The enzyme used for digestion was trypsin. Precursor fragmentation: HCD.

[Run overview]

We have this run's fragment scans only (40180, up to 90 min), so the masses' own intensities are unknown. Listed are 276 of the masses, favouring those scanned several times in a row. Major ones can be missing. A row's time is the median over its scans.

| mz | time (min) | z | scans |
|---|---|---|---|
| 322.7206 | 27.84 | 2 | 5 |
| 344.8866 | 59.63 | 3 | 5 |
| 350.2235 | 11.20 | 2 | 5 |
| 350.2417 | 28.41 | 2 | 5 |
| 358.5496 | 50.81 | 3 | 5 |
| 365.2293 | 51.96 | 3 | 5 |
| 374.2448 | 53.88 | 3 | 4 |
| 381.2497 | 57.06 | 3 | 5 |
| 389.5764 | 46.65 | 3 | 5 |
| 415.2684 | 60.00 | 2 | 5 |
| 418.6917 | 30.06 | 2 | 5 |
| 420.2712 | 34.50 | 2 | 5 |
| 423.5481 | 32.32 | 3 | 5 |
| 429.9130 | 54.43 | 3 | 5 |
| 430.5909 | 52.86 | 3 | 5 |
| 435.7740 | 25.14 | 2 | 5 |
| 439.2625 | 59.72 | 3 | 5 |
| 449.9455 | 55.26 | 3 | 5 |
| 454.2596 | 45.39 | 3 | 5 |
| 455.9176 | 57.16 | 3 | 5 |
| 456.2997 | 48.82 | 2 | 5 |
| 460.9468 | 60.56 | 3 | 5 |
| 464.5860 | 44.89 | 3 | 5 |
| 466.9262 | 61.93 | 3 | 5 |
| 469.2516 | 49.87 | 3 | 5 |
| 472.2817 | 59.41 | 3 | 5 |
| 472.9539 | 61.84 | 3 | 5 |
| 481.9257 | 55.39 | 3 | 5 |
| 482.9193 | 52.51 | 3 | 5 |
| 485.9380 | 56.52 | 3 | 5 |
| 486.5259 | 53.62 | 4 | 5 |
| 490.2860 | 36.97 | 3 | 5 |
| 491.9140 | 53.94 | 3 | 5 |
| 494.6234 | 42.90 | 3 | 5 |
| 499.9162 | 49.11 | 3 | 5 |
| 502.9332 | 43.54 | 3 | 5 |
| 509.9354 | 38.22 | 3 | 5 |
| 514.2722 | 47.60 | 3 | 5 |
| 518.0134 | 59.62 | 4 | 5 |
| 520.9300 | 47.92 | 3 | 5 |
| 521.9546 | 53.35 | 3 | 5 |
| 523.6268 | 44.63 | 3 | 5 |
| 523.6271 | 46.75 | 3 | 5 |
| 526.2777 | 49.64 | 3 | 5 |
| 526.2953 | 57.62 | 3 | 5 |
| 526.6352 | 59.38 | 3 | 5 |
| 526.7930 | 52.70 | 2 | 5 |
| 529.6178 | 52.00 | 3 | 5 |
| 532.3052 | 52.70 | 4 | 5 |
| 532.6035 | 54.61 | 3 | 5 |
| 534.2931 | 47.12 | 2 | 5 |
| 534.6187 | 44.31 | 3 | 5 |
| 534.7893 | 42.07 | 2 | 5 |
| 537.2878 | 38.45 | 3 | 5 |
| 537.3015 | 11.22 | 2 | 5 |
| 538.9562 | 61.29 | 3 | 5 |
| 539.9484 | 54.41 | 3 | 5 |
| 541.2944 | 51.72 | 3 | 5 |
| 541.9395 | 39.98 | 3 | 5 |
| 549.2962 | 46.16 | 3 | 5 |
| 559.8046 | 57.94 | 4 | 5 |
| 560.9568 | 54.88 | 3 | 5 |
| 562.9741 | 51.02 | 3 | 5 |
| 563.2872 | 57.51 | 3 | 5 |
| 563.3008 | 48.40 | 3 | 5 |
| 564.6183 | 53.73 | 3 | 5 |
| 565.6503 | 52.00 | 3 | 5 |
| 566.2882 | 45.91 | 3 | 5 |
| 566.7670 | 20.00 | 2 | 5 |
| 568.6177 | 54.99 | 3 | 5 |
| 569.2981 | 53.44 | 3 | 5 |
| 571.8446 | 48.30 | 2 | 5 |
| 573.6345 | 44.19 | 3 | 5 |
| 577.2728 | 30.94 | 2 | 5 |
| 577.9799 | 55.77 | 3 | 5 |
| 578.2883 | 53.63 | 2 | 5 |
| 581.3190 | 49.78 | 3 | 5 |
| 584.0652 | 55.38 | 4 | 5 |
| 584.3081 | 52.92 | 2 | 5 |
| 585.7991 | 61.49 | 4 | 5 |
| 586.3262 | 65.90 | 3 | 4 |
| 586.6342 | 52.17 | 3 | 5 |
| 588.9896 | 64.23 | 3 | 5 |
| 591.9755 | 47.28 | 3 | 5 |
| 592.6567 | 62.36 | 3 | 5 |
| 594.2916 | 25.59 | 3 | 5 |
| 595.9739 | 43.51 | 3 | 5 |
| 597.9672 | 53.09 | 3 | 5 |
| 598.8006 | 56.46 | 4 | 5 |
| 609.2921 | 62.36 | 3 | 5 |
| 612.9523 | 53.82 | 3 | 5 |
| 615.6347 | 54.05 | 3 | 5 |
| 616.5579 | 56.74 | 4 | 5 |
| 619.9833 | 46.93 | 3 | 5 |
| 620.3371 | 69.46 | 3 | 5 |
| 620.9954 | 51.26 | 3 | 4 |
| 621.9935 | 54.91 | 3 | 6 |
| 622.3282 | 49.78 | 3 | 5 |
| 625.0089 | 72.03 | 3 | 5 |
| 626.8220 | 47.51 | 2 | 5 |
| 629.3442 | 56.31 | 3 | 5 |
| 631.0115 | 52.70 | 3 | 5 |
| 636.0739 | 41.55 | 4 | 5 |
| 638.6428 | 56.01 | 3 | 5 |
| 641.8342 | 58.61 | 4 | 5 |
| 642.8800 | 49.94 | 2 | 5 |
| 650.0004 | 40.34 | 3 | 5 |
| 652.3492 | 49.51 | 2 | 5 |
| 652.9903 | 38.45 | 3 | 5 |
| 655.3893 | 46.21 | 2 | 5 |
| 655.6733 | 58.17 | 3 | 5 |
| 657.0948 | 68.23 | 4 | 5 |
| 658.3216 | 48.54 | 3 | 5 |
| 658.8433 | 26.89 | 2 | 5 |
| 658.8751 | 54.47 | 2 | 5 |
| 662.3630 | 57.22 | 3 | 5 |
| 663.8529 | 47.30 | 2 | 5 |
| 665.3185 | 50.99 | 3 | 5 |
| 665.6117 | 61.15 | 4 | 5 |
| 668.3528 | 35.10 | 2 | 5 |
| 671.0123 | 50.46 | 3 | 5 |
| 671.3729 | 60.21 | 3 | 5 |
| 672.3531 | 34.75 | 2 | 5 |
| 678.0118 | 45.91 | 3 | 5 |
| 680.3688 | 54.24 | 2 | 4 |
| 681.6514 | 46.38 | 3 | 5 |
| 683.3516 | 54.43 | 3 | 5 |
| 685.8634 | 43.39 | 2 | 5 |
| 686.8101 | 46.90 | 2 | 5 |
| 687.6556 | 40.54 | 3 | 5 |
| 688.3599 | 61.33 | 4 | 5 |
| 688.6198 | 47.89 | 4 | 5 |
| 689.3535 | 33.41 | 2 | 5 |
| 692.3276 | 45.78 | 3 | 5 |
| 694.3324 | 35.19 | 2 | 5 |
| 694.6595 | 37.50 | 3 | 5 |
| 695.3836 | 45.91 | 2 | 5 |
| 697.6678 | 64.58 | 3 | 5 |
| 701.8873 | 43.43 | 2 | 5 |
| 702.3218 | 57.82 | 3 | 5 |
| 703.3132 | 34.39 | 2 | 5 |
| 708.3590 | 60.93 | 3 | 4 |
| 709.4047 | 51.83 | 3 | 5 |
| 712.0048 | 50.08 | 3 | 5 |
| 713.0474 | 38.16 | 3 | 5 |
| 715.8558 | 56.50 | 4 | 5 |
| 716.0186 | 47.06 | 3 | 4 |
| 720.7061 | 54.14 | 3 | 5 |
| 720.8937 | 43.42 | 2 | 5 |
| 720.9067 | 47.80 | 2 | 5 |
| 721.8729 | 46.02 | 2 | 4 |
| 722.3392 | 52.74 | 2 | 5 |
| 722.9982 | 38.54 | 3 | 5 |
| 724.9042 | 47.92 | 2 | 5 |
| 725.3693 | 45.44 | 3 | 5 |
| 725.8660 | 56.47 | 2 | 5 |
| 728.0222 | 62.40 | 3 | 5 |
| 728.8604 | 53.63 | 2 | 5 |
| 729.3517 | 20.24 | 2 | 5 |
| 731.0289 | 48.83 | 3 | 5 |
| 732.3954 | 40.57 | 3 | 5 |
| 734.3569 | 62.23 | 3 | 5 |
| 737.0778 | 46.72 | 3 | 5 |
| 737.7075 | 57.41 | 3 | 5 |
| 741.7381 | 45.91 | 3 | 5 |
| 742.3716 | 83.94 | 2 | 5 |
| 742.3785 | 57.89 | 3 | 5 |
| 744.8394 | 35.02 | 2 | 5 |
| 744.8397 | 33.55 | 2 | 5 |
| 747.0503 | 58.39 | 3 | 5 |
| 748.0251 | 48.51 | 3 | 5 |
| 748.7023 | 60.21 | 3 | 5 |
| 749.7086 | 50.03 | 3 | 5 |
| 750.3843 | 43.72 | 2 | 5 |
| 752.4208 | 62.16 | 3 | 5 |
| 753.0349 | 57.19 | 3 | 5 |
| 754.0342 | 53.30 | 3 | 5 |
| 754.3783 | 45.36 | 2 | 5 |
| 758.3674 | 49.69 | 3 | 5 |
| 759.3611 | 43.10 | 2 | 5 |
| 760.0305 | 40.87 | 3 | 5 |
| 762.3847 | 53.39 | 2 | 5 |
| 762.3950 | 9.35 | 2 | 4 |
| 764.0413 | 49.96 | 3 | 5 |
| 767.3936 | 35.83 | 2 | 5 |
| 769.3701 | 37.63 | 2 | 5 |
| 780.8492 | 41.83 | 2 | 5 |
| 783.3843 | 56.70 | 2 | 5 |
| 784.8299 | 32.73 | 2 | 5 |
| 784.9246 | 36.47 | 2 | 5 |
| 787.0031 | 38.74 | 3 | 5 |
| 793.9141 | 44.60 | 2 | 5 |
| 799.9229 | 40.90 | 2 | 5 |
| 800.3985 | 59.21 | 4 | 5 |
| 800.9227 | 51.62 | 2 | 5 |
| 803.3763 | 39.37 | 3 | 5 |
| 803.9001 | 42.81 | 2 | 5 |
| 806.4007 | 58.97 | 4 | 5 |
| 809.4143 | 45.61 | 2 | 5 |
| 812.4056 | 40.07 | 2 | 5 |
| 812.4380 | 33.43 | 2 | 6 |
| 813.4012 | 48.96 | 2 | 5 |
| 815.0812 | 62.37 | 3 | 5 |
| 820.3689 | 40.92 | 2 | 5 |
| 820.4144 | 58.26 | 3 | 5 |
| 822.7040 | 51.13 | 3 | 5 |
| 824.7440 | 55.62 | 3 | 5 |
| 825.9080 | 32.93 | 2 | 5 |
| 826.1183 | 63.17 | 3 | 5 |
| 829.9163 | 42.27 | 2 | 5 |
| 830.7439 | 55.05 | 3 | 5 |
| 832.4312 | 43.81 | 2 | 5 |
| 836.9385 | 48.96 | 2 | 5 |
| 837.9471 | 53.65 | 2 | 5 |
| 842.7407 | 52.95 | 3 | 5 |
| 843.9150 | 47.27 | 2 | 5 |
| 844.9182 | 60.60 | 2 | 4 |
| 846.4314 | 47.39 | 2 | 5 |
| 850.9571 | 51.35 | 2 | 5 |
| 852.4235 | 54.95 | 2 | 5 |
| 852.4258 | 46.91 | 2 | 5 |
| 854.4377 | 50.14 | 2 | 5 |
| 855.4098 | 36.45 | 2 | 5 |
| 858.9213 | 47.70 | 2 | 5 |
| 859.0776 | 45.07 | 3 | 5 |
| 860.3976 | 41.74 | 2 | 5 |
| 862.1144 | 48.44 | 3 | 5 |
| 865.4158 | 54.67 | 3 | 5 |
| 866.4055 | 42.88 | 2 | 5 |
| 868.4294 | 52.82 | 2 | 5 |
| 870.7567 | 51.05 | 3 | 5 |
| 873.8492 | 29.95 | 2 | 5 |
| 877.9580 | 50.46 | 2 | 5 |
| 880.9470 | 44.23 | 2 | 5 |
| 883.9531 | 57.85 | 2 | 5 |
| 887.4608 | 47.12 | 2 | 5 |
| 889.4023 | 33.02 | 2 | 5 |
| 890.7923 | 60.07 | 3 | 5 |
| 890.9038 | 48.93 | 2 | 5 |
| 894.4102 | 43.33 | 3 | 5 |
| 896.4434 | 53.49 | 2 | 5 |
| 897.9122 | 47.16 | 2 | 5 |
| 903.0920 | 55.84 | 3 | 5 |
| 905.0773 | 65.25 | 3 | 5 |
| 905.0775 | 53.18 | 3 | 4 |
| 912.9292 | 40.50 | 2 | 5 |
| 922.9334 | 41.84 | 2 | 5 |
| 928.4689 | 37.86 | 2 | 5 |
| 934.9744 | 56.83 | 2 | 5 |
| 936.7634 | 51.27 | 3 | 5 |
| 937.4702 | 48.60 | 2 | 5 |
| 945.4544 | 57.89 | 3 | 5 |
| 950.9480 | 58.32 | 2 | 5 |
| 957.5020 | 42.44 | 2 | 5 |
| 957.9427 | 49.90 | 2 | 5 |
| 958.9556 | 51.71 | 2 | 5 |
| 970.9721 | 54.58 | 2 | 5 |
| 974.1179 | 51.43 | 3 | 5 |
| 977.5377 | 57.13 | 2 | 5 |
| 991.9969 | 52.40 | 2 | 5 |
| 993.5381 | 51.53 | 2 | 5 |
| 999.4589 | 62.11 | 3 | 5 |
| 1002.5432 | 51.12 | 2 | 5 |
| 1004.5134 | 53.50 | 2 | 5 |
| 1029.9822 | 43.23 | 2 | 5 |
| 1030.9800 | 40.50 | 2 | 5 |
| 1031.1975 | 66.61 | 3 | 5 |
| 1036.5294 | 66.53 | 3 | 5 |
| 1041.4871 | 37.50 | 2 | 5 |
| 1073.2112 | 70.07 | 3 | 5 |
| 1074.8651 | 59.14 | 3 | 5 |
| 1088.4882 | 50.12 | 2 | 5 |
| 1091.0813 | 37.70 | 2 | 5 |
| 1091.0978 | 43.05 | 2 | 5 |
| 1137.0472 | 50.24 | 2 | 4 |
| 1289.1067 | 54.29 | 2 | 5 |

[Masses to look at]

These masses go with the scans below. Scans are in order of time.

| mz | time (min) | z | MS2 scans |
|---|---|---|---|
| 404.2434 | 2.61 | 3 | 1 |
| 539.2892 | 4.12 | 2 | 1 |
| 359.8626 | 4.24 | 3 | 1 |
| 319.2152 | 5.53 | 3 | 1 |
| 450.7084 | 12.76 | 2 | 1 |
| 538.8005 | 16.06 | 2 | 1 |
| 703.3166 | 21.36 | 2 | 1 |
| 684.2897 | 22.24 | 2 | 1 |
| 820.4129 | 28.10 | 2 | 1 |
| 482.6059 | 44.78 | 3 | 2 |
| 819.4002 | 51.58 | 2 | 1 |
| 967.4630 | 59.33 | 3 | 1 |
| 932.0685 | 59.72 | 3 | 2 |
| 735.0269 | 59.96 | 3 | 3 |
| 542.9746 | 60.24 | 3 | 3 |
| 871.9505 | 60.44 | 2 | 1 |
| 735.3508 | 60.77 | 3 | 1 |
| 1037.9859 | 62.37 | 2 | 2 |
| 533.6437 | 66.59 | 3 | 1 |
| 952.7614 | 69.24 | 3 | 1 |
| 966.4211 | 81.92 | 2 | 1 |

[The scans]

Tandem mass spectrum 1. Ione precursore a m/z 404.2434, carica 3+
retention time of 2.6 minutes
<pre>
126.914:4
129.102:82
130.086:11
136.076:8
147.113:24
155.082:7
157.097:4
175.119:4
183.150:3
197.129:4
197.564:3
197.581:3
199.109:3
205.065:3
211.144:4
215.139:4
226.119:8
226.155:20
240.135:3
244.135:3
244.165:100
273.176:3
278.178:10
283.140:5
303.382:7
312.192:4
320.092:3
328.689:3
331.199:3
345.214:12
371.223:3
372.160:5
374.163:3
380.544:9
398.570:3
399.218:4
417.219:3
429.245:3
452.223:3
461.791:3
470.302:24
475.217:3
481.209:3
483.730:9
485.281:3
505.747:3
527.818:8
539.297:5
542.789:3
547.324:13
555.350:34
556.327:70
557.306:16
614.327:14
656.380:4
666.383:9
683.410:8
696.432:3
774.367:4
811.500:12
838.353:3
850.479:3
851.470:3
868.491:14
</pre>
Interpreted peaks: y1 +K at 147.11; y2 +P at 244.17; y3 +T at 345.21; y5 +PL at 555.35; y5 2+ at 278.18; y6 +Q at 683.41; y7 +K at 811.50; y8 2+ +K at 470.30; y9 2+ +D at 527.82; y10 2+ +G at 556.33; y10 3+ at 371.22; b2 +VG at 157.10; b6 at 656.38; b6 2+ at 328.69; y1-NH3 at 130.09; y2-H2O at 226.16; y6-NH3 at 666.38; y8-NH3 2+ at 461.79; y10-H2O 2+ at 547.32; a2 at 129.10; prec-NH3 3+ at 398.57; int PL-CO at 183.15; int LT-H2O at 197.13; int TP at 199.11; int PL at 211.14; int LT at 215.14; int QP at 226.12; int PLT at 312.19; int GDKK at 429.25
Possible peptides:
1) VGDKKQPLTPK | secure

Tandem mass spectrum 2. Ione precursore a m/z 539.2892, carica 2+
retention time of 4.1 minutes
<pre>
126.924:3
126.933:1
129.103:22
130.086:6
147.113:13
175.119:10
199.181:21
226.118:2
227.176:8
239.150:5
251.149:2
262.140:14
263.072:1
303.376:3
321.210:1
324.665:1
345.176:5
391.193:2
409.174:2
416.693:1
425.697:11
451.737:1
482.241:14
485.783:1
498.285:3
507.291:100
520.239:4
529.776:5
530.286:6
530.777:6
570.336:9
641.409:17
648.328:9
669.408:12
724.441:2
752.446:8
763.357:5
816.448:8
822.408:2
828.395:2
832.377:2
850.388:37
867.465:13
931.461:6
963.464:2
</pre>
Interpreted peaks: y1 +K at 147.11; y2 +D at 262.14; y3 +M(+15.99) at 409.17; y7 at 822.41; b5 at 570.34; b6 +V at 669.41; b7 +M(+15.99) at 816.45; b8 +D at 931.46; y1-H2O at 129.10; y1-NH3 at 130.09; y3-CH4SO at 345.18; b2-NH3 at 239.15; b7-CH4SO at 752.45; b8-CH4SO at 867.47; a6 at 641.41; prec-CH4SO 2+ at 507.29; prec-H2O 2+ at 530.29; prec-NH3 2+ at 530.78
Possible peptides:
1) VRVTNVM(+15.99)DK | secure

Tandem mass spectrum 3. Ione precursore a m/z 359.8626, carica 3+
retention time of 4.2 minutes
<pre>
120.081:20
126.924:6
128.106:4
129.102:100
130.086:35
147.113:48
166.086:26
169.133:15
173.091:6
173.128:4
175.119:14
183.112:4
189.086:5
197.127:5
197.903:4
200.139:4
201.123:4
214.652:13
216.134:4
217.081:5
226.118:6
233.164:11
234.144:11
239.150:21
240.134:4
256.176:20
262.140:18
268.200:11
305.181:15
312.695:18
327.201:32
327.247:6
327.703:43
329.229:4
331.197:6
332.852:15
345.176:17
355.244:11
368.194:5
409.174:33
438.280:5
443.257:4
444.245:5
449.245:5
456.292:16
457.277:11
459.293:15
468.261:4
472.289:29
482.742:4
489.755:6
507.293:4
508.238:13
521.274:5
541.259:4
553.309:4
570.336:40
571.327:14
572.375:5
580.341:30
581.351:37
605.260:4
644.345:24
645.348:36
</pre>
The same neutral mass as scan 2, in a different charge state and at about the same time. Recurring here: scan 2's b5, y1, y2 and y3.
Interpreted peaks: y1 +K at 147.11; y2 +D at 262.14; y3 +M(+15.99) at 409.17; y4 +V at 508.24; y8 2+ at 489.76; b2 +VR at 256.18; b3 +V at 355.24; b4 +T at 456.29; b5 +N at 570.34; y1-H2O at 129.10; y1-NH3 at 130.09; y3-CH4SO at 345.18; y4-CH4SO at 444.25; y5-NH3 at 605.26; b2-NH3 at 239.15; b2-NH3 2+ at 120.08; b4-H2O at 438.28; b5-NH3 at 553.31; a3 at 327.25
Possible peptides:
1) VRVTNVM(+15.99)DK | secure

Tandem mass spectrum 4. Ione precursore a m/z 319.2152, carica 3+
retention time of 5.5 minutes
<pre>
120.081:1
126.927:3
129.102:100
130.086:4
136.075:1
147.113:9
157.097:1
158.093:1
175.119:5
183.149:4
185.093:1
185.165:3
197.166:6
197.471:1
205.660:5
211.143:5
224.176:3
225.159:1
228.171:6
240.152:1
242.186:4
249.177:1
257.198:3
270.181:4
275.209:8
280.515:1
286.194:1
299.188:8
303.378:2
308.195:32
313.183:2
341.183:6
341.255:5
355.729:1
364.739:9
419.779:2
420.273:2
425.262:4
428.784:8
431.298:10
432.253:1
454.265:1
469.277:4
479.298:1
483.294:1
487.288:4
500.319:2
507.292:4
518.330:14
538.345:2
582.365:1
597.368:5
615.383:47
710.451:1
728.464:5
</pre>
Interpreted peaks: y1 +K at 147.11; y2 +K at 275.21; y4 +GV at 431.30; y5 +S at 518.33; y6 +P at 615.38; y6 2+ at 308.20; y7 +L at 728.46; y7 2+ at 364.74; y8 2+ +K at 428.78; y8 3+ at 286.19; b2 +VK at 228.17; b3 +L at 341.26; b6 +PSG at 582.37; y1-H2O at 129.10; y1-NH3 at 130.09; y2-H2O at 257.20; y5-H2O at 500.32; y6-H2O at 597.37; y6-H2O 2+ at 299.19; y7-H2O at 710.45; y7-H2O 2+ at 355.73; y8-H2O 2+ at 419.78; y8-NH3 2+ at 420.27; b2-NH3 at 211.14; int GV at 157.10; int PS at 185.09; int KL at 242.19; int PSGV at 341.18; int PSGVK at 469.28
Possible peptides:
1) VKLPSGVKK | secure

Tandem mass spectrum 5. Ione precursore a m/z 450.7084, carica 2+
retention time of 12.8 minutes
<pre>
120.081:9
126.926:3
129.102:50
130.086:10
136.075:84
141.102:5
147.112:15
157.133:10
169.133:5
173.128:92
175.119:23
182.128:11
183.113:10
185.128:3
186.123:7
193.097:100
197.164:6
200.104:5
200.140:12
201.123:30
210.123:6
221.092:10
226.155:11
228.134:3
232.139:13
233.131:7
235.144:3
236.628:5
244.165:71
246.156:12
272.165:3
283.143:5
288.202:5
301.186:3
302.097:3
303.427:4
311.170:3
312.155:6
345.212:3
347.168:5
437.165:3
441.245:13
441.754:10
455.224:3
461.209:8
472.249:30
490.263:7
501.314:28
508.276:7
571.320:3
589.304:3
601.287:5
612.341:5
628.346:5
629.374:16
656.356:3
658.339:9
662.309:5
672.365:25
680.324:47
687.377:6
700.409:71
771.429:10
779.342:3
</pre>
Interpreted peaks: y1 +K at 147.11; y2 +P at 244.17; y3 +T at 345.21; y4 +Y at 508.28; y5 2+ +D at 312.16; y6 +G at 680.32; b2 +GY at 221.09; y1-H2O at 129.10; y1-NH3 at 130.09; y2-H2O at 226.16; y4-H2O at 490.26; y6-H2O at 662.31; a2 at 193.10; int GDYT at 437.17; immonium Y at 136.08
Possible peptides:
1) GYGDYTPK | secure

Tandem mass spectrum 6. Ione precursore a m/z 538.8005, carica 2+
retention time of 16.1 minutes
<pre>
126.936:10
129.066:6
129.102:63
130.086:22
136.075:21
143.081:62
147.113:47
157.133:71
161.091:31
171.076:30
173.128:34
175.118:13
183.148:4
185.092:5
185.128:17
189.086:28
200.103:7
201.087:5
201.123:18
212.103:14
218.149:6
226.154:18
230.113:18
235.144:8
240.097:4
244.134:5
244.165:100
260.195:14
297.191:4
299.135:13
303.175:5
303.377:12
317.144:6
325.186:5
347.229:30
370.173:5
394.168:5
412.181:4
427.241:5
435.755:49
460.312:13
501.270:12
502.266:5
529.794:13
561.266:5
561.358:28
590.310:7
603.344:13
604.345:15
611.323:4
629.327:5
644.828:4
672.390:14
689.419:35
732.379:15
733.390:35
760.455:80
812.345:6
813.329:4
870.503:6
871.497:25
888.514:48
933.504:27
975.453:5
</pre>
Interpreted peaks: y1 +K at 147.11; y2 +L at 260.20; y3 +S at 347.23; y4 +L at 460.31; y5 +T at 561.36; y6 +Q at 689.42; y7 +A at 760.46; y8 +Q at 888.51; b2 +ST at 189.09; b3 +Q at 317.14; y1-H2O at 129.10; y1-NH3 at 130.09; y6-NH3 at 672.39; y8-H2O at 870.50; y8-H2O 2+ at 435.76; b2-H2O at 171.08; b3-H2O at 299.14; b4-H2O at 370.17; a2 at 161.09; prec-H2O 2+ at 529.79; int LS-CO at 173.13; int QA at 200.10; int LS at 201.12; int TQ-H2O at 212.10; int TQ at 230.11
Possible peptides:
1) STQAQTLSLK | secure

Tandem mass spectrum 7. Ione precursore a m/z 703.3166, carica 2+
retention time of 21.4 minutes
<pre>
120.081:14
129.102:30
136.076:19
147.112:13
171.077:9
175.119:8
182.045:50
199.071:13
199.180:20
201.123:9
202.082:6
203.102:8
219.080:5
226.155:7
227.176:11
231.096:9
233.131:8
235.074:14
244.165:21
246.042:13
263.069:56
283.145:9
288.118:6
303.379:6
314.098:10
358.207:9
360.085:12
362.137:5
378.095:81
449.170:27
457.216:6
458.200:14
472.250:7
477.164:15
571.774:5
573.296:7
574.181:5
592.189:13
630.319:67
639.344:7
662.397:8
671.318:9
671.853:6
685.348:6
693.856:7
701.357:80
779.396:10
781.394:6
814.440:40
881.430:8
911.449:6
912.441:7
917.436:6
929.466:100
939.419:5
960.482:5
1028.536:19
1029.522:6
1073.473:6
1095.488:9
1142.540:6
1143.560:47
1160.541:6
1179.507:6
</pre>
Interpreted peaks: y1 +K at 147.11; y2 +P at 244.17; y3 +N at 358.21; y4 +N at 472.25; y5 +T at 573.30; y6 +G at 630.32; y7 +A at 701.36; y8 +L at 814.44; y9 +D at 929.47; y10 +V at 1028.54; y11 +D at 1143.56; b2 +DM(+15.99) at 263.07; b3 +D at 378.10; b4 +V at 477.16; b5 +D at 592.19; y1-H2O at 129.10; y2-H2O at 226.16; y9-H2O at 911.45; y9-NH3 at 912.44; b2-CH4SO at 199.07; b3-CH4SO at 314.10; b3-H2O at 360.09; b5-H2O at 574.18; a2 at 235.07; a4 at 449.17; prec-CH4SO 2+ at 671.32; int M(+15.99)DV at 362.14
Possible peptides:
1) DM(+15.99)DVDLAGTNNPK | secure

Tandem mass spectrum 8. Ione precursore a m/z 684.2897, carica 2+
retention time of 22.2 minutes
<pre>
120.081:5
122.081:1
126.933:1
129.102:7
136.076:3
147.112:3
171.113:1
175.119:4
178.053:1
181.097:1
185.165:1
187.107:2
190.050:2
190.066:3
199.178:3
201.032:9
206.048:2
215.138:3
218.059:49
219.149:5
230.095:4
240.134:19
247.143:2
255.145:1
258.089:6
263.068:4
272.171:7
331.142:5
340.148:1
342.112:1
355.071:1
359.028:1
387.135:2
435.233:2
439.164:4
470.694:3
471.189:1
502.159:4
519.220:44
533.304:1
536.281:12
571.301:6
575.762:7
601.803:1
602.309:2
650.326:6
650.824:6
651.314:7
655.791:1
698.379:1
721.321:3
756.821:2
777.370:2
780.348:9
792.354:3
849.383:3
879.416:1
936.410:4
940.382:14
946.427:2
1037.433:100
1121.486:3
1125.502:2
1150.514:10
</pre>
Interpreted peaks: y1 +R at 175.12; y2 +P at 272.17; y3 +Y at 435.23; y4 +T at 536.28; y5 +D at 651.31; y6 +E at 780.35; y7 +C(+57.02) at 940.38; y7 2+ at 470.69; y8 +P at 1037.43; y8 2+ at 519.22; y9 +L at 1150.51; y9 2+ at 575.76; b2 +GC(+57.02) at 218.06; b3 +L at 331.14; y2-NH3 at 255.15; a2 at 190.07; int PC(+57.02)-CO at 230.10; int PC(+57.02) at 258.09; int PC(+57.02)E at 387.14; int PC(+57.02)ED at 502.16; immonium Y at 136.08
Possible peptides:
1) GC(+57.02)LPC(+57.02)EDTYPR | secure

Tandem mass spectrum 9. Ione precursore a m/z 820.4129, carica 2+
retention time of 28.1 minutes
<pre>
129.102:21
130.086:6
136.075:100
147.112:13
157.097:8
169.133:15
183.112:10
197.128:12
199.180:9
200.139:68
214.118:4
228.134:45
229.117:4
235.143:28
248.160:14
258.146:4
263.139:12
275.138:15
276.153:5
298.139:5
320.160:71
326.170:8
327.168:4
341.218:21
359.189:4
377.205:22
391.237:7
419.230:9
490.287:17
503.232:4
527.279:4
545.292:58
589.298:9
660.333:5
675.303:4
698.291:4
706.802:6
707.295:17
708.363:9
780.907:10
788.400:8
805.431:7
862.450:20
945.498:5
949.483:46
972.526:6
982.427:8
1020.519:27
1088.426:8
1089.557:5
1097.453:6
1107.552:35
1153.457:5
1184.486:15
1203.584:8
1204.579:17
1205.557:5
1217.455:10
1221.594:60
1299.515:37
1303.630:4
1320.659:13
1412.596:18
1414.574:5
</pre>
Interpreted peaks: no assignments
Possible peptides: no reliable match

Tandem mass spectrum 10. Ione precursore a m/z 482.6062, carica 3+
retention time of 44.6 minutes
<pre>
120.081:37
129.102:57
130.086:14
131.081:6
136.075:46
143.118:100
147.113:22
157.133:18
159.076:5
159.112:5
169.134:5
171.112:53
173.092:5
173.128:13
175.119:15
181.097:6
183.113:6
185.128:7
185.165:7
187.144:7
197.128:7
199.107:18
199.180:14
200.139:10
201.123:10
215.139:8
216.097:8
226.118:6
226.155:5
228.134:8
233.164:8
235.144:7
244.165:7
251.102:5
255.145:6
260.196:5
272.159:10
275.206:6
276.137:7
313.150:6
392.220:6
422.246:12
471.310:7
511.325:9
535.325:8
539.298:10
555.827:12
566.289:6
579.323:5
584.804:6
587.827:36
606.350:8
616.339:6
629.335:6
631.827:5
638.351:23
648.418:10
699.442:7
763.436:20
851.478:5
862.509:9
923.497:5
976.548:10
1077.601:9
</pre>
Interpreted peaks: y1 +K at 147.11; y2 +K at 275.21; y3 +M(+15.99) at 422.25; y4 +I at 535.33; y5 +L at 648.42; y6 +D at 763.44; y7 +V at 862.51; y8 +N at 976.55; y9 +T at 1077.60; y9 2+ at 539.30; y10 2+ +P at 587.83; y10 3+ at 392.22; y11 2+ +T at 638.35; b2 +GI at 171.11; b3 +T at 272.16; y1-H2O at 129.10; y1-NH3 at 130.09; y6-CH4SO at 699.44; y10-CH4SO 2+ at 555.83; y10-NH3 2+ at 579.32; y11-CH4SO 2+ at 606.35; y11-H2O 2+ at 629.34; b6-H2O at 566.29; a2 at 143.12; a3 at 244.17; int TP-H2O at 181.10; int IT-CO at 187.14; int IT-H2O at 197.13; int TP at 199.11; int IT at 215.14; int TN at 216.10; int M(+15.99)K at 276.14; int PTN at 313.15
Possible peptides:
1) GITPTNVDLIM(+15.99)KK | secure

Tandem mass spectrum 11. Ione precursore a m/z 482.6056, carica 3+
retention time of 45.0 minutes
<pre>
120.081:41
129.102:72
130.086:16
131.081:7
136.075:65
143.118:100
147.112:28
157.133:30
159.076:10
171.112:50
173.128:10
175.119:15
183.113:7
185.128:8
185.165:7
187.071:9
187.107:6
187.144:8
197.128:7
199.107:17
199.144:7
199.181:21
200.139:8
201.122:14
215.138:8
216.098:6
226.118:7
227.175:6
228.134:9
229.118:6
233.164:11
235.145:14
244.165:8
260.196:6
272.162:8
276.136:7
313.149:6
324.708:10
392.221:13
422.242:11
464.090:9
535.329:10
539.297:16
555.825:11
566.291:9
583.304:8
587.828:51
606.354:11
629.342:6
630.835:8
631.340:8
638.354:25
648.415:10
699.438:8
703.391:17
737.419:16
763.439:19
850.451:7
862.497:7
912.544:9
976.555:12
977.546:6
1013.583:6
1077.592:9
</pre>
The same precursor as scan 10 and at about the same time. Recurring here: scan 10's y6, y7, y8, y9, y9 2+, y10 2+, y10 3+ and y11 2+.
Interpreted peaks: y1 +K at 147.11; y3 +M(+15.99)K at 422.24; y4 +I at 535.33; y5 +L at 648.42; y5 2+ at 324.71; y6 +D at 763.44; y7 +V at 862.50; y8 +N at 976.56; y9 +T at 1077.59; y9 2+ at 539.30; y10 2+ +P at 587.83; y10 3+ at 392.22; y11 2+ +T at 638.35; b2 +GI at 171.11; b3 +T at 272.16; y1-H2O at 129.10; y1-NH3 at 130.09; y6-CH4SO at 699.44; y8-CH4SO at 912.54; y10-CH4SO 2+ at 555.83; y11-CH4SO 2+ at 606.35; y11-H2O 2+ at 629.34; b6-H2O at 566.29; a2 at 143.12; a3 at 244.17; int IT-CO at 187.14; int IT-H2O at 197.13; int TP at 199.11; int LI-CO at 199.18; int DL-CO at 201.12; int IT at 215.14; int TN at 216.10; int LI at 227.18; int DL at 229.12; int M(+15.99)K at 276.14; int PTN at 313.15
Possible peptides:
1) GITPTNVDLIM(+15.99)KK | secure

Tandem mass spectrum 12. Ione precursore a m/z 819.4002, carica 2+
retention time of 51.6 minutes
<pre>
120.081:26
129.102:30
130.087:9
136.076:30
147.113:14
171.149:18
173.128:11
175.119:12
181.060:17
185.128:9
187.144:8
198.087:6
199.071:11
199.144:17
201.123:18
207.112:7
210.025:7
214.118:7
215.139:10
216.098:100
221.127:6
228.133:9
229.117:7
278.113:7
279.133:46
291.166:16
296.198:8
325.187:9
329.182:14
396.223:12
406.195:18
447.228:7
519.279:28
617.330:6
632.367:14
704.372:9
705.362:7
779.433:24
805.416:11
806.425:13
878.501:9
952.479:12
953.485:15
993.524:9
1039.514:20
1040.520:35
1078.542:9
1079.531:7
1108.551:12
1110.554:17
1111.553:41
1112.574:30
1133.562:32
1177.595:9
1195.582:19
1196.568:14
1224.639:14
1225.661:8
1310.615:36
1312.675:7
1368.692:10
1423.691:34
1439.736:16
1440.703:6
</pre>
Interpreted peaks: y1 +K at 147.11; y3 +SG at 291.17; y4 +D at 406.20; y5 +L at 519.28; y6 +I at 632.37; y7 +F at 779.43; y8 +V at 878.50; y9 +D at 993.52; b2 +SQ at 216.10; b3 +L at 329.18; y1-H2O at 129.10; y1-NH3 at 130.09; y11-NH3 at 1177.60; b2-H2O at 198.09; b2-NH3 at 199.07; immonium F at 120.08
Possible peptides:
1) SQLDSNDVFILDSGK | probable

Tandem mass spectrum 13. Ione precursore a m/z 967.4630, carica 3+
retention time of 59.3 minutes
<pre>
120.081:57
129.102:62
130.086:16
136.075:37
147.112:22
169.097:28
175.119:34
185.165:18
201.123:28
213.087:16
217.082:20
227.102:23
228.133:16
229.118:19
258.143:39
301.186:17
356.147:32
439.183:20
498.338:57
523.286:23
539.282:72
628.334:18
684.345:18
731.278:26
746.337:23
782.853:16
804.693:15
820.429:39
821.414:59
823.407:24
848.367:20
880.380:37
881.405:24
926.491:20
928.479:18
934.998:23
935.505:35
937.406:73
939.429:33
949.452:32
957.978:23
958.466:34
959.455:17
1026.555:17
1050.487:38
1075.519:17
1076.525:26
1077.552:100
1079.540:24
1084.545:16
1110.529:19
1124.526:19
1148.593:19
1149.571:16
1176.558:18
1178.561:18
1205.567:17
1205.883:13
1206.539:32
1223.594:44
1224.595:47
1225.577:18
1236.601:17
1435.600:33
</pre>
Interpreted peaks: y1 +K at 147.11; y9 at 880.38; y10 +G at 937.41; y11 +I at 1050.49; y12 +V at 1149.57; y13 +S at 1236.60; b9 at 1077.55; b10 +T at 1178.56; b14 2+ at 782.85; y1-H2O at 129.10; y1-NH3 at 130.09; b2-CH4SO at 213.09; b15-H2O 2+ at 823.41; int GAV at 228.13; int AVS at 258.14
Possible peptides:
1) Q(+0.98)M(+15.99)METIVKVTEEGAVSVIGGGDTATAC(+57.02)K via the M+1 peak | favoured
2) QMM(+15.99)ETIVKVTEEGAVSVIGGGDTATAC(+57.02)K via the M+2 peak | outside chance
3) QM(+15.99)METIVKVTEEGAVSVIGGGDTATAC(+57.02)K via the M+2 peak | outside chance

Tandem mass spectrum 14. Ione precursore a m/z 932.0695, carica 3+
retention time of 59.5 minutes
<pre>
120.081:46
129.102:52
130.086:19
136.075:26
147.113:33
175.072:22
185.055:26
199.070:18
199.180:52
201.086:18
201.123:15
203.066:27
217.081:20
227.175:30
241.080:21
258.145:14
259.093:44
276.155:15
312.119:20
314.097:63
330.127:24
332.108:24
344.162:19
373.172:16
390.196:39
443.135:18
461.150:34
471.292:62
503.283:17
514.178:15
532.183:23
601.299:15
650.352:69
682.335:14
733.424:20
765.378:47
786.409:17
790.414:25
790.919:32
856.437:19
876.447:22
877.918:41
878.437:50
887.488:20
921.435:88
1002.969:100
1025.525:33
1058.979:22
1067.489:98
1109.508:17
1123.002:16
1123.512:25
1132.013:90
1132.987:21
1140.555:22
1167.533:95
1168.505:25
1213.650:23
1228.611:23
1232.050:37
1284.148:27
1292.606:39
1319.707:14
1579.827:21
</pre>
Interpreted peaks: y1 +K at 147.11; y2 +E at 276.16; y3 +N at 390.20; y4 +L at 503.28; y5 +F at 650.35; y6 +D at 765.38; y8 +FI at 1025.53; y9 +D at 1140.56; y15 2+ at 877.92; y16 2+ +S at 921.44; y17 2+ +Y at 1002.97; y18 2+ +E at 1067.49; y19 2+ +E at 1132.01; y20 2+ +A at 1167.53; y21 2+ +E at 1232.05; b2 +DS at 203.07; b3 +E at 332.11; b4 +E at 461.15; b5 +A at 532.18; y1-H2O at 129.10; y1-NH3 at 130.09; y2-H2O at 258.15; y3-NH3 at 373.17; y18-NH3 2+ at 1058.98; y19-H2O 2+ at 1123.00; b2-H2O at 185.06; b3-H2O at 314.10; b4-H2O at 443.14; b5-H2O at 514.18; a2 at 175.07; int SE-H2O at 199.07; int EA at 201.09; int SE at 217.08; int EE-H2O at 241.08; int EE at 259.09; int EEA-H2O at 312.12; int EEA at 330.13; immonium F at 120.08; immonium Y at 136.08; y19-H2O 2+ isotope at 1123.51
Possible peptides:
1) DSEEAEEYSGGRSEQDFIDFLNEK | secure

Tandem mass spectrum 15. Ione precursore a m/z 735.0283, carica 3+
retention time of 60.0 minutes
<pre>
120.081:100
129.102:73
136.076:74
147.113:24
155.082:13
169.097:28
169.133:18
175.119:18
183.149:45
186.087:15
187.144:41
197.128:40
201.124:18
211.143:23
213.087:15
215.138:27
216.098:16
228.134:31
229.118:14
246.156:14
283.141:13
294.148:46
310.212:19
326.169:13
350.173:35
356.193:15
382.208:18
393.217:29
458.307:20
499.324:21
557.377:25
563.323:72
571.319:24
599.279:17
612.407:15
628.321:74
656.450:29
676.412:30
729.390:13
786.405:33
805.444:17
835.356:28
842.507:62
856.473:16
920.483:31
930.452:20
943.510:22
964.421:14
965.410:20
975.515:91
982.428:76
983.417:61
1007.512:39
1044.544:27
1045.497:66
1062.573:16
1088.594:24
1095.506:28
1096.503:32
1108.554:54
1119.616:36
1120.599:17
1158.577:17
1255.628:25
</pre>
Interpreted peaks: y1 +K at 147.11; y2 +M(+15.99) at 294.15; y3 +V at 393.22; y5 +GL at 563.32; y6 +L at 676.41; y7 +E at 805.44; y8 +D at 920.48; y9 +S at 1007.51; y10 +T at 1108.55; b8 at 835.36; b9 +F at 982.43; b10 +I at 1095.51; y1-H2O at 129.10; y5-CH4SO at 499.32; y6-CH4SO at 612.41; y8-CH4SO at 856.47; y9-CH4SO at 943.51; b9-H2O at 964.42; b9-NH3 at 965.41; immonium F at 120.08; b10 isotope at 1096.50
Possible peptides:
1) KFDTNGDGFITSDELGLVM(+15.99)K | secure

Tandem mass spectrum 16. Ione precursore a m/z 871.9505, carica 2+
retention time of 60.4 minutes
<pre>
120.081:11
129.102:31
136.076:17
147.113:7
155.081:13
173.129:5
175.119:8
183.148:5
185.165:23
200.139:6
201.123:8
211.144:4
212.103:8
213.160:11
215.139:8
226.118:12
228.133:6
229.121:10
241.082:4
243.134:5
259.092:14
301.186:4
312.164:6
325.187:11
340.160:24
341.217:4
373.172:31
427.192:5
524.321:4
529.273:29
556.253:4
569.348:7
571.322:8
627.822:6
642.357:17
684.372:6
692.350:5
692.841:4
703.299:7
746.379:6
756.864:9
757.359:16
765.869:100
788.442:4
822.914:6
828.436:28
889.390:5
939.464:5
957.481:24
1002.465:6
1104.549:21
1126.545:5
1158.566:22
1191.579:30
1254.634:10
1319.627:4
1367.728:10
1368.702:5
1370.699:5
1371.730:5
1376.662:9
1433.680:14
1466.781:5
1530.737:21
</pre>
Interpreted peaks: y3 +PQE at 373.17; y4 +R at 529.27; y5 +L at 642.36; y6 +W at 828.44; y7 +E at 957.48; y8 +F at 1104.55; y9 +S at 1191.58; y10 +Q at 1319.63; y11 +G at 1376.66; y12 +G at 1433.68; y13 +P at 1530.74; y13 2+ at 765.87; b2 +VL at 213.16; y2-NH3 at 259.09; y7-H2O at 939.46; y13-H2O 2+ at 756.86; y13-NH3 2+ at 757.36; a2 at 185.17; int PG at 155.08; int LP-CO at 183.15; int LP at 211.14; int PGG at 212.10; int PQ at 226.12; int LPGG at 325.19; int PGGQ at 340.16; int PGGQS at 427.19; immonium F at 120.08
Possible peptides:
1) VLPGGQSFEWLRPQE | secure

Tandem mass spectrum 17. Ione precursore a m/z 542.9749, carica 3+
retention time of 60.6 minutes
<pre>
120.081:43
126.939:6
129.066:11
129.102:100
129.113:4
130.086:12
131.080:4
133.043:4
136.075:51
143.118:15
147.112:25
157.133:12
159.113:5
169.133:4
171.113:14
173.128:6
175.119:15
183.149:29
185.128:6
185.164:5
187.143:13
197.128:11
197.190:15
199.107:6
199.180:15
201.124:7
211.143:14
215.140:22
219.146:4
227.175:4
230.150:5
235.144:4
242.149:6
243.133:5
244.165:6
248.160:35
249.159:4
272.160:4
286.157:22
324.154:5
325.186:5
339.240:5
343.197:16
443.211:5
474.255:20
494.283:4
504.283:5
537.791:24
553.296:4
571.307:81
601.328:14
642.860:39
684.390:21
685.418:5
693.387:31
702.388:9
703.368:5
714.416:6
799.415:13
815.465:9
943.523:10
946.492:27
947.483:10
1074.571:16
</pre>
Interpreted peaks: y1 +K at 147.11; y2 +T at 248.16; y4 +PE at 474.26; y5 +P at 571.31; y5 2+ at 286.16; y6 +L at 684.39; y7 +D at 799.42; y8 +F at 946.49; y9 +K at 1074.57; y9 2+ at 537.79; y11 2+ +PI at 642.86; y12 2+ +T at 693.39; b2 +AG at 129.07; b3 +I at 242.15; b4 +T at 343.20; b9 at 943.52; y1-H2O at 129.10; y1-NH3 at 130.09; y2-H2O at 230.15; y5-H2O at 553.30; b4-H2O at 325.19; int GI-CO at 143.12; int GI at 171.11; int PI-CO at 183.15; int IT-CO at 187.14; int IT-H2O at 197.13; int TP at 199.11; int PI at 211.14; int IT at 215.14; int GIT at 272.16; int PPE at 324.15; int PIK at 339.24; int IKFD at 504.28; int PIKFD at 601.33; int PIKFDL at 714.42; immonium F at 120.08
Possible peptides:
1) AGITPIKFDLPPETK | secure

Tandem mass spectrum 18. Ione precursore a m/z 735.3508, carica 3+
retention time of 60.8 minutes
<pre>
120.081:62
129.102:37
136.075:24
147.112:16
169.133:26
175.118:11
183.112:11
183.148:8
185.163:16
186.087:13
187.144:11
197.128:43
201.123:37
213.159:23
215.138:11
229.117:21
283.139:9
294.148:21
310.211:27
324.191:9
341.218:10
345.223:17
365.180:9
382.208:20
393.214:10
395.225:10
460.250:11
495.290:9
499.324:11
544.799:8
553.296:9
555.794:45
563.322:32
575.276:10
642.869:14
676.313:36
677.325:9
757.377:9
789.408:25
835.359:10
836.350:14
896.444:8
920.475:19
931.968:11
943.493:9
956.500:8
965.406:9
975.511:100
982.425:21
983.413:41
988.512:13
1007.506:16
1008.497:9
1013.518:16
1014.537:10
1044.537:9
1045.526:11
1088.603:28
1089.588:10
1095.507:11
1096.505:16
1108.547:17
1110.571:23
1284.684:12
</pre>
Relative to scan 15, this peptide measures about 0.97 Da heavier. The peaks in common include that scan's y1, y2, y3, y5, y8, y9 and y10. Shifted by that mass: that scan's b9 to 983.41.
Interpreted peaks: y1 +K at 147.11; y2 +M(+15.99) at 294.15; y3 +V at 393.21; y5 +GL at 563.32; y8 +DEL at 920.48; y9 +S at 1007.51; y10 +T at 1108.55; b8 at 836.35; b9 +F at 983.41; b10 +I at 1096.51; y1-H2O at 129.10; y5-CH4SO at 499.32; b9-H2O at 965.41; immonium F at 120.08
Possible peptides:
1) KFDTN(+0.98)GDGFITSDELGLVM(+15.99)K | favoured

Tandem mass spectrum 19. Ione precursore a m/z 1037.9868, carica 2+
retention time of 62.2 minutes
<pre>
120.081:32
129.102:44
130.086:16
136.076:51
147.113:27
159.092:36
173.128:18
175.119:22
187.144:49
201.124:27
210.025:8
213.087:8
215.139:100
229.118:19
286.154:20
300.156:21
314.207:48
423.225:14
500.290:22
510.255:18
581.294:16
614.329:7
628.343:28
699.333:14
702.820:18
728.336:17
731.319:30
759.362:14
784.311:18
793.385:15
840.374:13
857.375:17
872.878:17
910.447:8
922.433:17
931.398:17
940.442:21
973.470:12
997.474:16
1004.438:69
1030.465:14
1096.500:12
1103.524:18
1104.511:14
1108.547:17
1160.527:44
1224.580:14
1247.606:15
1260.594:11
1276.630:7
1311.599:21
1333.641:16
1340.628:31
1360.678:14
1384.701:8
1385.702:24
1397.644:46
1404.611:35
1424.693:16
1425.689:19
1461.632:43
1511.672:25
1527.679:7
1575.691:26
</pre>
Interpreted peaks: y1 +K at 147.11; y3 +FE at 423.23; y4 +S at 510.26; y5 +A at 581.29; y6 +M(+15.99) at 728.34; y7 +E at 857.38; y8 +F at 1004.44; y9 +V at 1103.52; y10 +G at 1160.53; y12 +PM(+15.99) at 1404.61; y12 2+ at 702.82; y13 +G at 1461.63; y13 2+ at 731.32; y14 +N at 1575.69; b2 +TI at 215.14; b3 +V at 314.21; b4 +W at 500.29; b5 +N at 614.33; y1-H2O at 129.10; y1-NH3 at 130.09; y8-CH4SO at 940.44; y13-CH4SO at 1397.64; y15-NH3 2+ at 872.88; a2 at 187.14; int VW at 286.15; immonium F at 120.08; immonium W at 159.09
Possible peptides:
1) TIVWNGPM(+15.99)GVFEM(+15.99)ASFEK | secure

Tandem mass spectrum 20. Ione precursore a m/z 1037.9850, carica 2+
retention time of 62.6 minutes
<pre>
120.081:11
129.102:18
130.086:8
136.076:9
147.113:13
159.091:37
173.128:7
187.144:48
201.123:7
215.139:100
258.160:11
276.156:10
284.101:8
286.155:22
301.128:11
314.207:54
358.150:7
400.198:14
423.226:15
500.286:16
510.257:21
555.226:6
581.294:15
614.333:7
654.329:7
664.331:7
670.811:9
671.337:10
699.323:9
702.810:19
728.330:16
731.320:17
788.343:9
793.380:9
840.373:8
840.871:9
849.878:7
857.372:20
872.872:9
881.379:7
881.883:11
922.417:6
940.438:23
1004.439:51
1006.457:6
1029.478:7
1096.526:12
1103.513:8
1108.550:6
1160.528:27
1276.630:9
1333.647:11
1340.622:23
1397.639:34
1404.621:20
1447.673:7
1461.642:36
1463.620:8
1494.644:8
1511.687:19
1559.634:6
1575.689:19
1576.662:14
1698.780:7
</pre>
The same precursor as scan 19 and at about the same time. Recurring here: scan 19's y8, y9, y10, y12, y12 2+, y13, y13 2+ and y14.
Interpreted peaks: y1 +K at 147.11; y2 +E at 276.16; y3 +F at 423.23; y4 +S at 510.26; y5 +A at 581.29; y6 +M(+15.99) at 728.33; y7 +E at 857.37; y8 +F at 1004.44; y9 +V at 1103.51; y10 +G at 1160.53; y12 +PM(+15.99) at 1404.62; y12 2+ at 702.81; y13 +G at 1461.64; y13 2+ at 731.32; y14 +N at 1575.69; y14 2+ at 788.34; y15 2+ +W at 881.38; b2 +TI at 215.14; b3 +V at 314.21; b4 +W at 500.29; b5 +N at 614.33; y1-H2O at 129.10; y1-NH3 at 130.09; y6-CH4SO at 664.33; y8-CH4SO at 940.44; y10-CH4SO at 1096.53; y12-CH4SO at 1340.62; y12-CH4SO 2+ at 670.81; y13-CH4SO at 1397.64; y13-CH4SO 2+ at 699.32; y14-CH4SO at 1511.69; y15-NH3 2+ at 872.87; y16-NH3 2+ at 922.42; b6-NH3 at 654.33; a2 at 187.14; prec-NH3 2+ at 1029.48; int VW-CO at 258.16; int VW at 286.16; int WN at 301.13; int WNG at 358.15; int VWN at 400.20; immonium F at 120.08; immonium W at 159.09; y15 2+ isotope at 881.88
Possible peptides:
1) TIVWNGPM(+15.99)GVFEM(+15.99)ASFEK | secure

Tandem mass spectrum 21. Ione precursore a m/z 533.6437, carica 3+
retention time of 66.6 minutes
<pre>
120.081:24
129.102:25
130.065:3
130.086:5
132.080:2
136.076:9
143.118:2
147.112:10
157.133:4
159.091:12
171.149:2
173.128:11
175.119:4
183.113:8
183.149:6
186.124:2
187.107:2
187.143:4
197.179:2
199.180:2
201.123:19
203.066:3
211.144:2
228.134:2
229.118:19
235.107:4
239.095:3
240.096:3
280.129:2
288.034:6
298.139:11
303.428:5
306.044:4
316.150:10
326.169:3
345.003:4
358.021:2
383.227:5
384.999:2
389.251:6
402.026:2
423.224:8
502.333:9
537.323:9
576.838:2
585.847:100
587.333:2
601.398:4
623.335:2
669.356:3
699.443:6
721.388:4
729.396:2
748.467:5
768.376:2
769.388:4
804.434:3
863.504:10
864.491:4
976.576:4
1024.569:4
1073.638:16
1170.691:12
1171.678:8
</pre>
Interpreted peaks: y1 +K at 147.11; y4 +GGK at 389.25; y5 +L at 502.33; y6 +V at 601.40; y7 +F at 748.47; y8 +D at 863.50; y9 +I at 976.58; y10 +P at 1073.64; y10 2+ at 537.32; y11 +P at 1170.69; y11 2+ at 585.85; b2 +ID at 229.12; b3 +S at 316.15; b6 +LPP at 623.34; y1-H2O at 129.10; y1-NH3 at 130.09; y11-H2O 2+ at 576.84; b3-H2O at 298.14; a2 at 201.12; int LP-CO at 183.15; int GK at 186.12; int DS at 203.07; int LP at 211.14; int LGG at 228.13; int PID at 326.17; int PPID at 423.22; int PPIDFV at 669.36; immonium F at 120.08
Possible peptides:
1) IDSLPPIDFVLGGKK | secure

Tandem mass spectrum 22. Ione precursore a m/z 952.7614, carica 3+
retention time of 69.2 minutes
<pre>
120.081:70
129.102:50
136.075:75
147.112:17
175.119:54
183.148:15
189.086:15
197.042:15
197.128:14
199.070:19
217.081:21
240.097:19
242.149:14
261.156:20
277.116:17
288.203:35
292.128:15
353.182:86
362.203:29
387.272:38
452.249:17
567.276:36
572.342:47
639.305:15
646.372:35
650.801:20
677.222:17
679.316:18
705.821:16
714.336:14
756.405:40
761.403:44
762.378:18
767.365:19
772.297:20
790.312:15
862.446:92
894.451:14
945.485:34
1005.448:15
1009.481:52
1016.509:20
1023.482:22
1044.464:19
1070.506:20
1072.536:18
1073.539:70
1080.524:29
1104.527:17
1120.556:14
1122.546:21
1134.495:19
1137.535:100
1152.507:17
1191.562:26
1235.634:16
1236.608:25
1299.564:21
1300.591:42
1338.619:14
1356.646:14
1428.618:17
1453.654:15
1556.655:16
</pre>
Interpreted peaks: y1 +R at 175.12; y2 +I at 288.20; y3 +V at 387.27; y5 +C(+57.02)V at 646.37; y6 +D at 761.40; y7 +T at 862.45; y8 +M(+15.99) at 1009.48; y9 +A at 1080.52; y10 +G at 1137.54; y11 +Y at 1300.59; y11 2+ at 650.80; b2 +DT at 217.08; b6 at 677.22; b7 +L at 790.31; b9 +KS at 1005.45; b10 +F at 1152.51; b11 +F at 1299.56; b12 +E at 1428.62; b13 +Q at 1556.66; y8-CH4SO at 945.49; y10-CH4SO at 1073.54; y11-CH4SO at 1236.61; b2-H2O at 199.07; b7-H2O at 772.30; b10-H2O at 1134.50; b12-H2O 2+ at 705.82; a2 at 189.09; int FE at 277.12; int QY at 292.13; immonium F at 120.08; immonium Y at 136.08
Possible peptides:
1) DTEDDTLKSFFEQYGAM(+15.99)TDC(+57.02)VVIR | secure

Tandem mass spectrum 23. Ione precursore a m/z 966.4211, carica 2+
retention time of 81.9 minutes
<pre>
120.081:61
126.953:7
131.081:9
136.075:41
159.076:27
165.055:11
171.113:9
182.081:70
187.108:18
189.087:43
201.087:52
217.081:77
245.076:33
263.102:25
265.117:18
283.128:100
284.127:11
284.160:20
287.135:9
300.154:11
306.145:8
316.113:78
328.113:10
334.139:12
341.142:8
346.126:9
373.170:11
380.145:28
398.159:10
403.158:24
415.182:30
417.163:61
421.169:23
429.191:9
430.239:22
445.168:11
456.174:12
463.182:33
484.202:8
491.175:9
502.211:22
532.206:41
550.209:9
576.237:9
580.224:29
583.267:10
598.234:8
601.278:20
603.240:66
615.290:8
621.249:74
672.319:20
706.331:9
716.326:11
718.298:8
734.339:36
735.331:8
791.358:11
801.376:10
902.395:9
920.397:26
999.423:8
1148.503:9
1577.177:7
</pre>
Interpreted peaks: y1 +Y at 182.08; y2 +T at 283.13; y3 +D at 398.16; y5 +AE at 598.23; b2 +SA at 159.08; b3 +F at 306.15; b4 +D at 421.17; b5 +E at 550.21; b6 +A at 621.25; b7 +I at 734.34; b8 +G at 791.36; b9 +E at 920.40; b11 +LD at 1148.50; y2-H2O at 265.12; y3-H2O at 380.15; y5-H2O at 580.22; b4-H2O at 403.16; b5-H2O at 532.21; b6-H2O at 603.24; b7-H2O at 716.33; b9-H2O at 902.40; a2 at 131.08; int IG at 171.11; int SV at 187.11; int DT-CO at 189.09; int EA at 201.09; int DT at 217.08; int DE at 245.08; int FD at 263.10; int IGE at 300.15; int DEA at 316.11; int EDT-H2O at 328.11; int AFD at 334.14; int EDT at 346.13; int DSVA at 373.17; int GELD at 415.18; int AEDT at 417.16; int AFDE at 463.18; immonium F at 120.08; immonium Y at 136.08
Possible peptides:
1) SAFDEAIGELDSVAEDTY | secure

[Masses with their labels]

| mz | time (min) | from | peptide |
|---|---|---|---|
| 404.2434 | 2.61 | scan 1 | VGDKKQPLTPK |
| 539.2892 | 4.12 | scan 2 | VRVTNVM(+15.99)DK |
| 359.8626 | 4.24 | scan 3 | VRVTNVM(+15.99)DK |
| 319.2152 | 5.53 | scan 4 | VKLPSGVKK |
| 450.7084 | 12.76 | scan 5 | GYGDYTPK |
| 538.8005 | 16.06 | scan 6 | STQAQTLSLK |
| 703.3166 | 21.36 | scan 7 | DM(+15.99)DVDLAGTNNPK |
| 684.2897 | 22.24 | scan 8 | GC(+57.02)LPC(+57.02)EDTYPR |
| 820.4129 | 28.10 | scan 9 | no label |
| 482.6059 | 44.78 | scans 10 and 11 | GITPTNVDLIM(+15.99)KK |
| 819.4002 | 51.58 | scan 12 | SQLDSNDVFILDSGK |
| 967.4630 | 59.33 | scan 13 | Q(+0.98)M(+15.99)METIVKVTEEGAVSVIGGGDTATAC(+57.02)K via the M+1 peak (modification uncertain) |
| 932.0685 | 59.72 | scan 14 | DSEEAEEYSGGRSEQDFIDFLNEK |
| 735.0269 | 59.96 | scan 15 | KFDTNGDGFITSDELGLVM(+15.99)K |
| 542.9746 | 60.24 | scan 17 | AGITPIKFDLPPETK |
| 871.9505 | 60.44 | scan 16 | VLPGGQSFEWLRPQE |
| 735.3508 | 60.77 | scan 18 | KFDTN(+0.98)GDGFITSDELGLVM(+15.99)K (uncertain) |
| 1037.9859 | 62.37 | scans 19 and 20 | TIVWNGPM(+15.99)GVFEM(+15.99)ASFEK |
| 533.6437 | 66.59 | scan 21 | IDSLPPIDFVLGGKK |
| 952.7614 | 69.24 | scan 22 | DTEDDTLKSFFEQYGAM(+15.99)TDC(+57.02)VVIR |
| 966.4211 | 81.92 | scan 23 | SAFDEAIGELDSVAEDTY |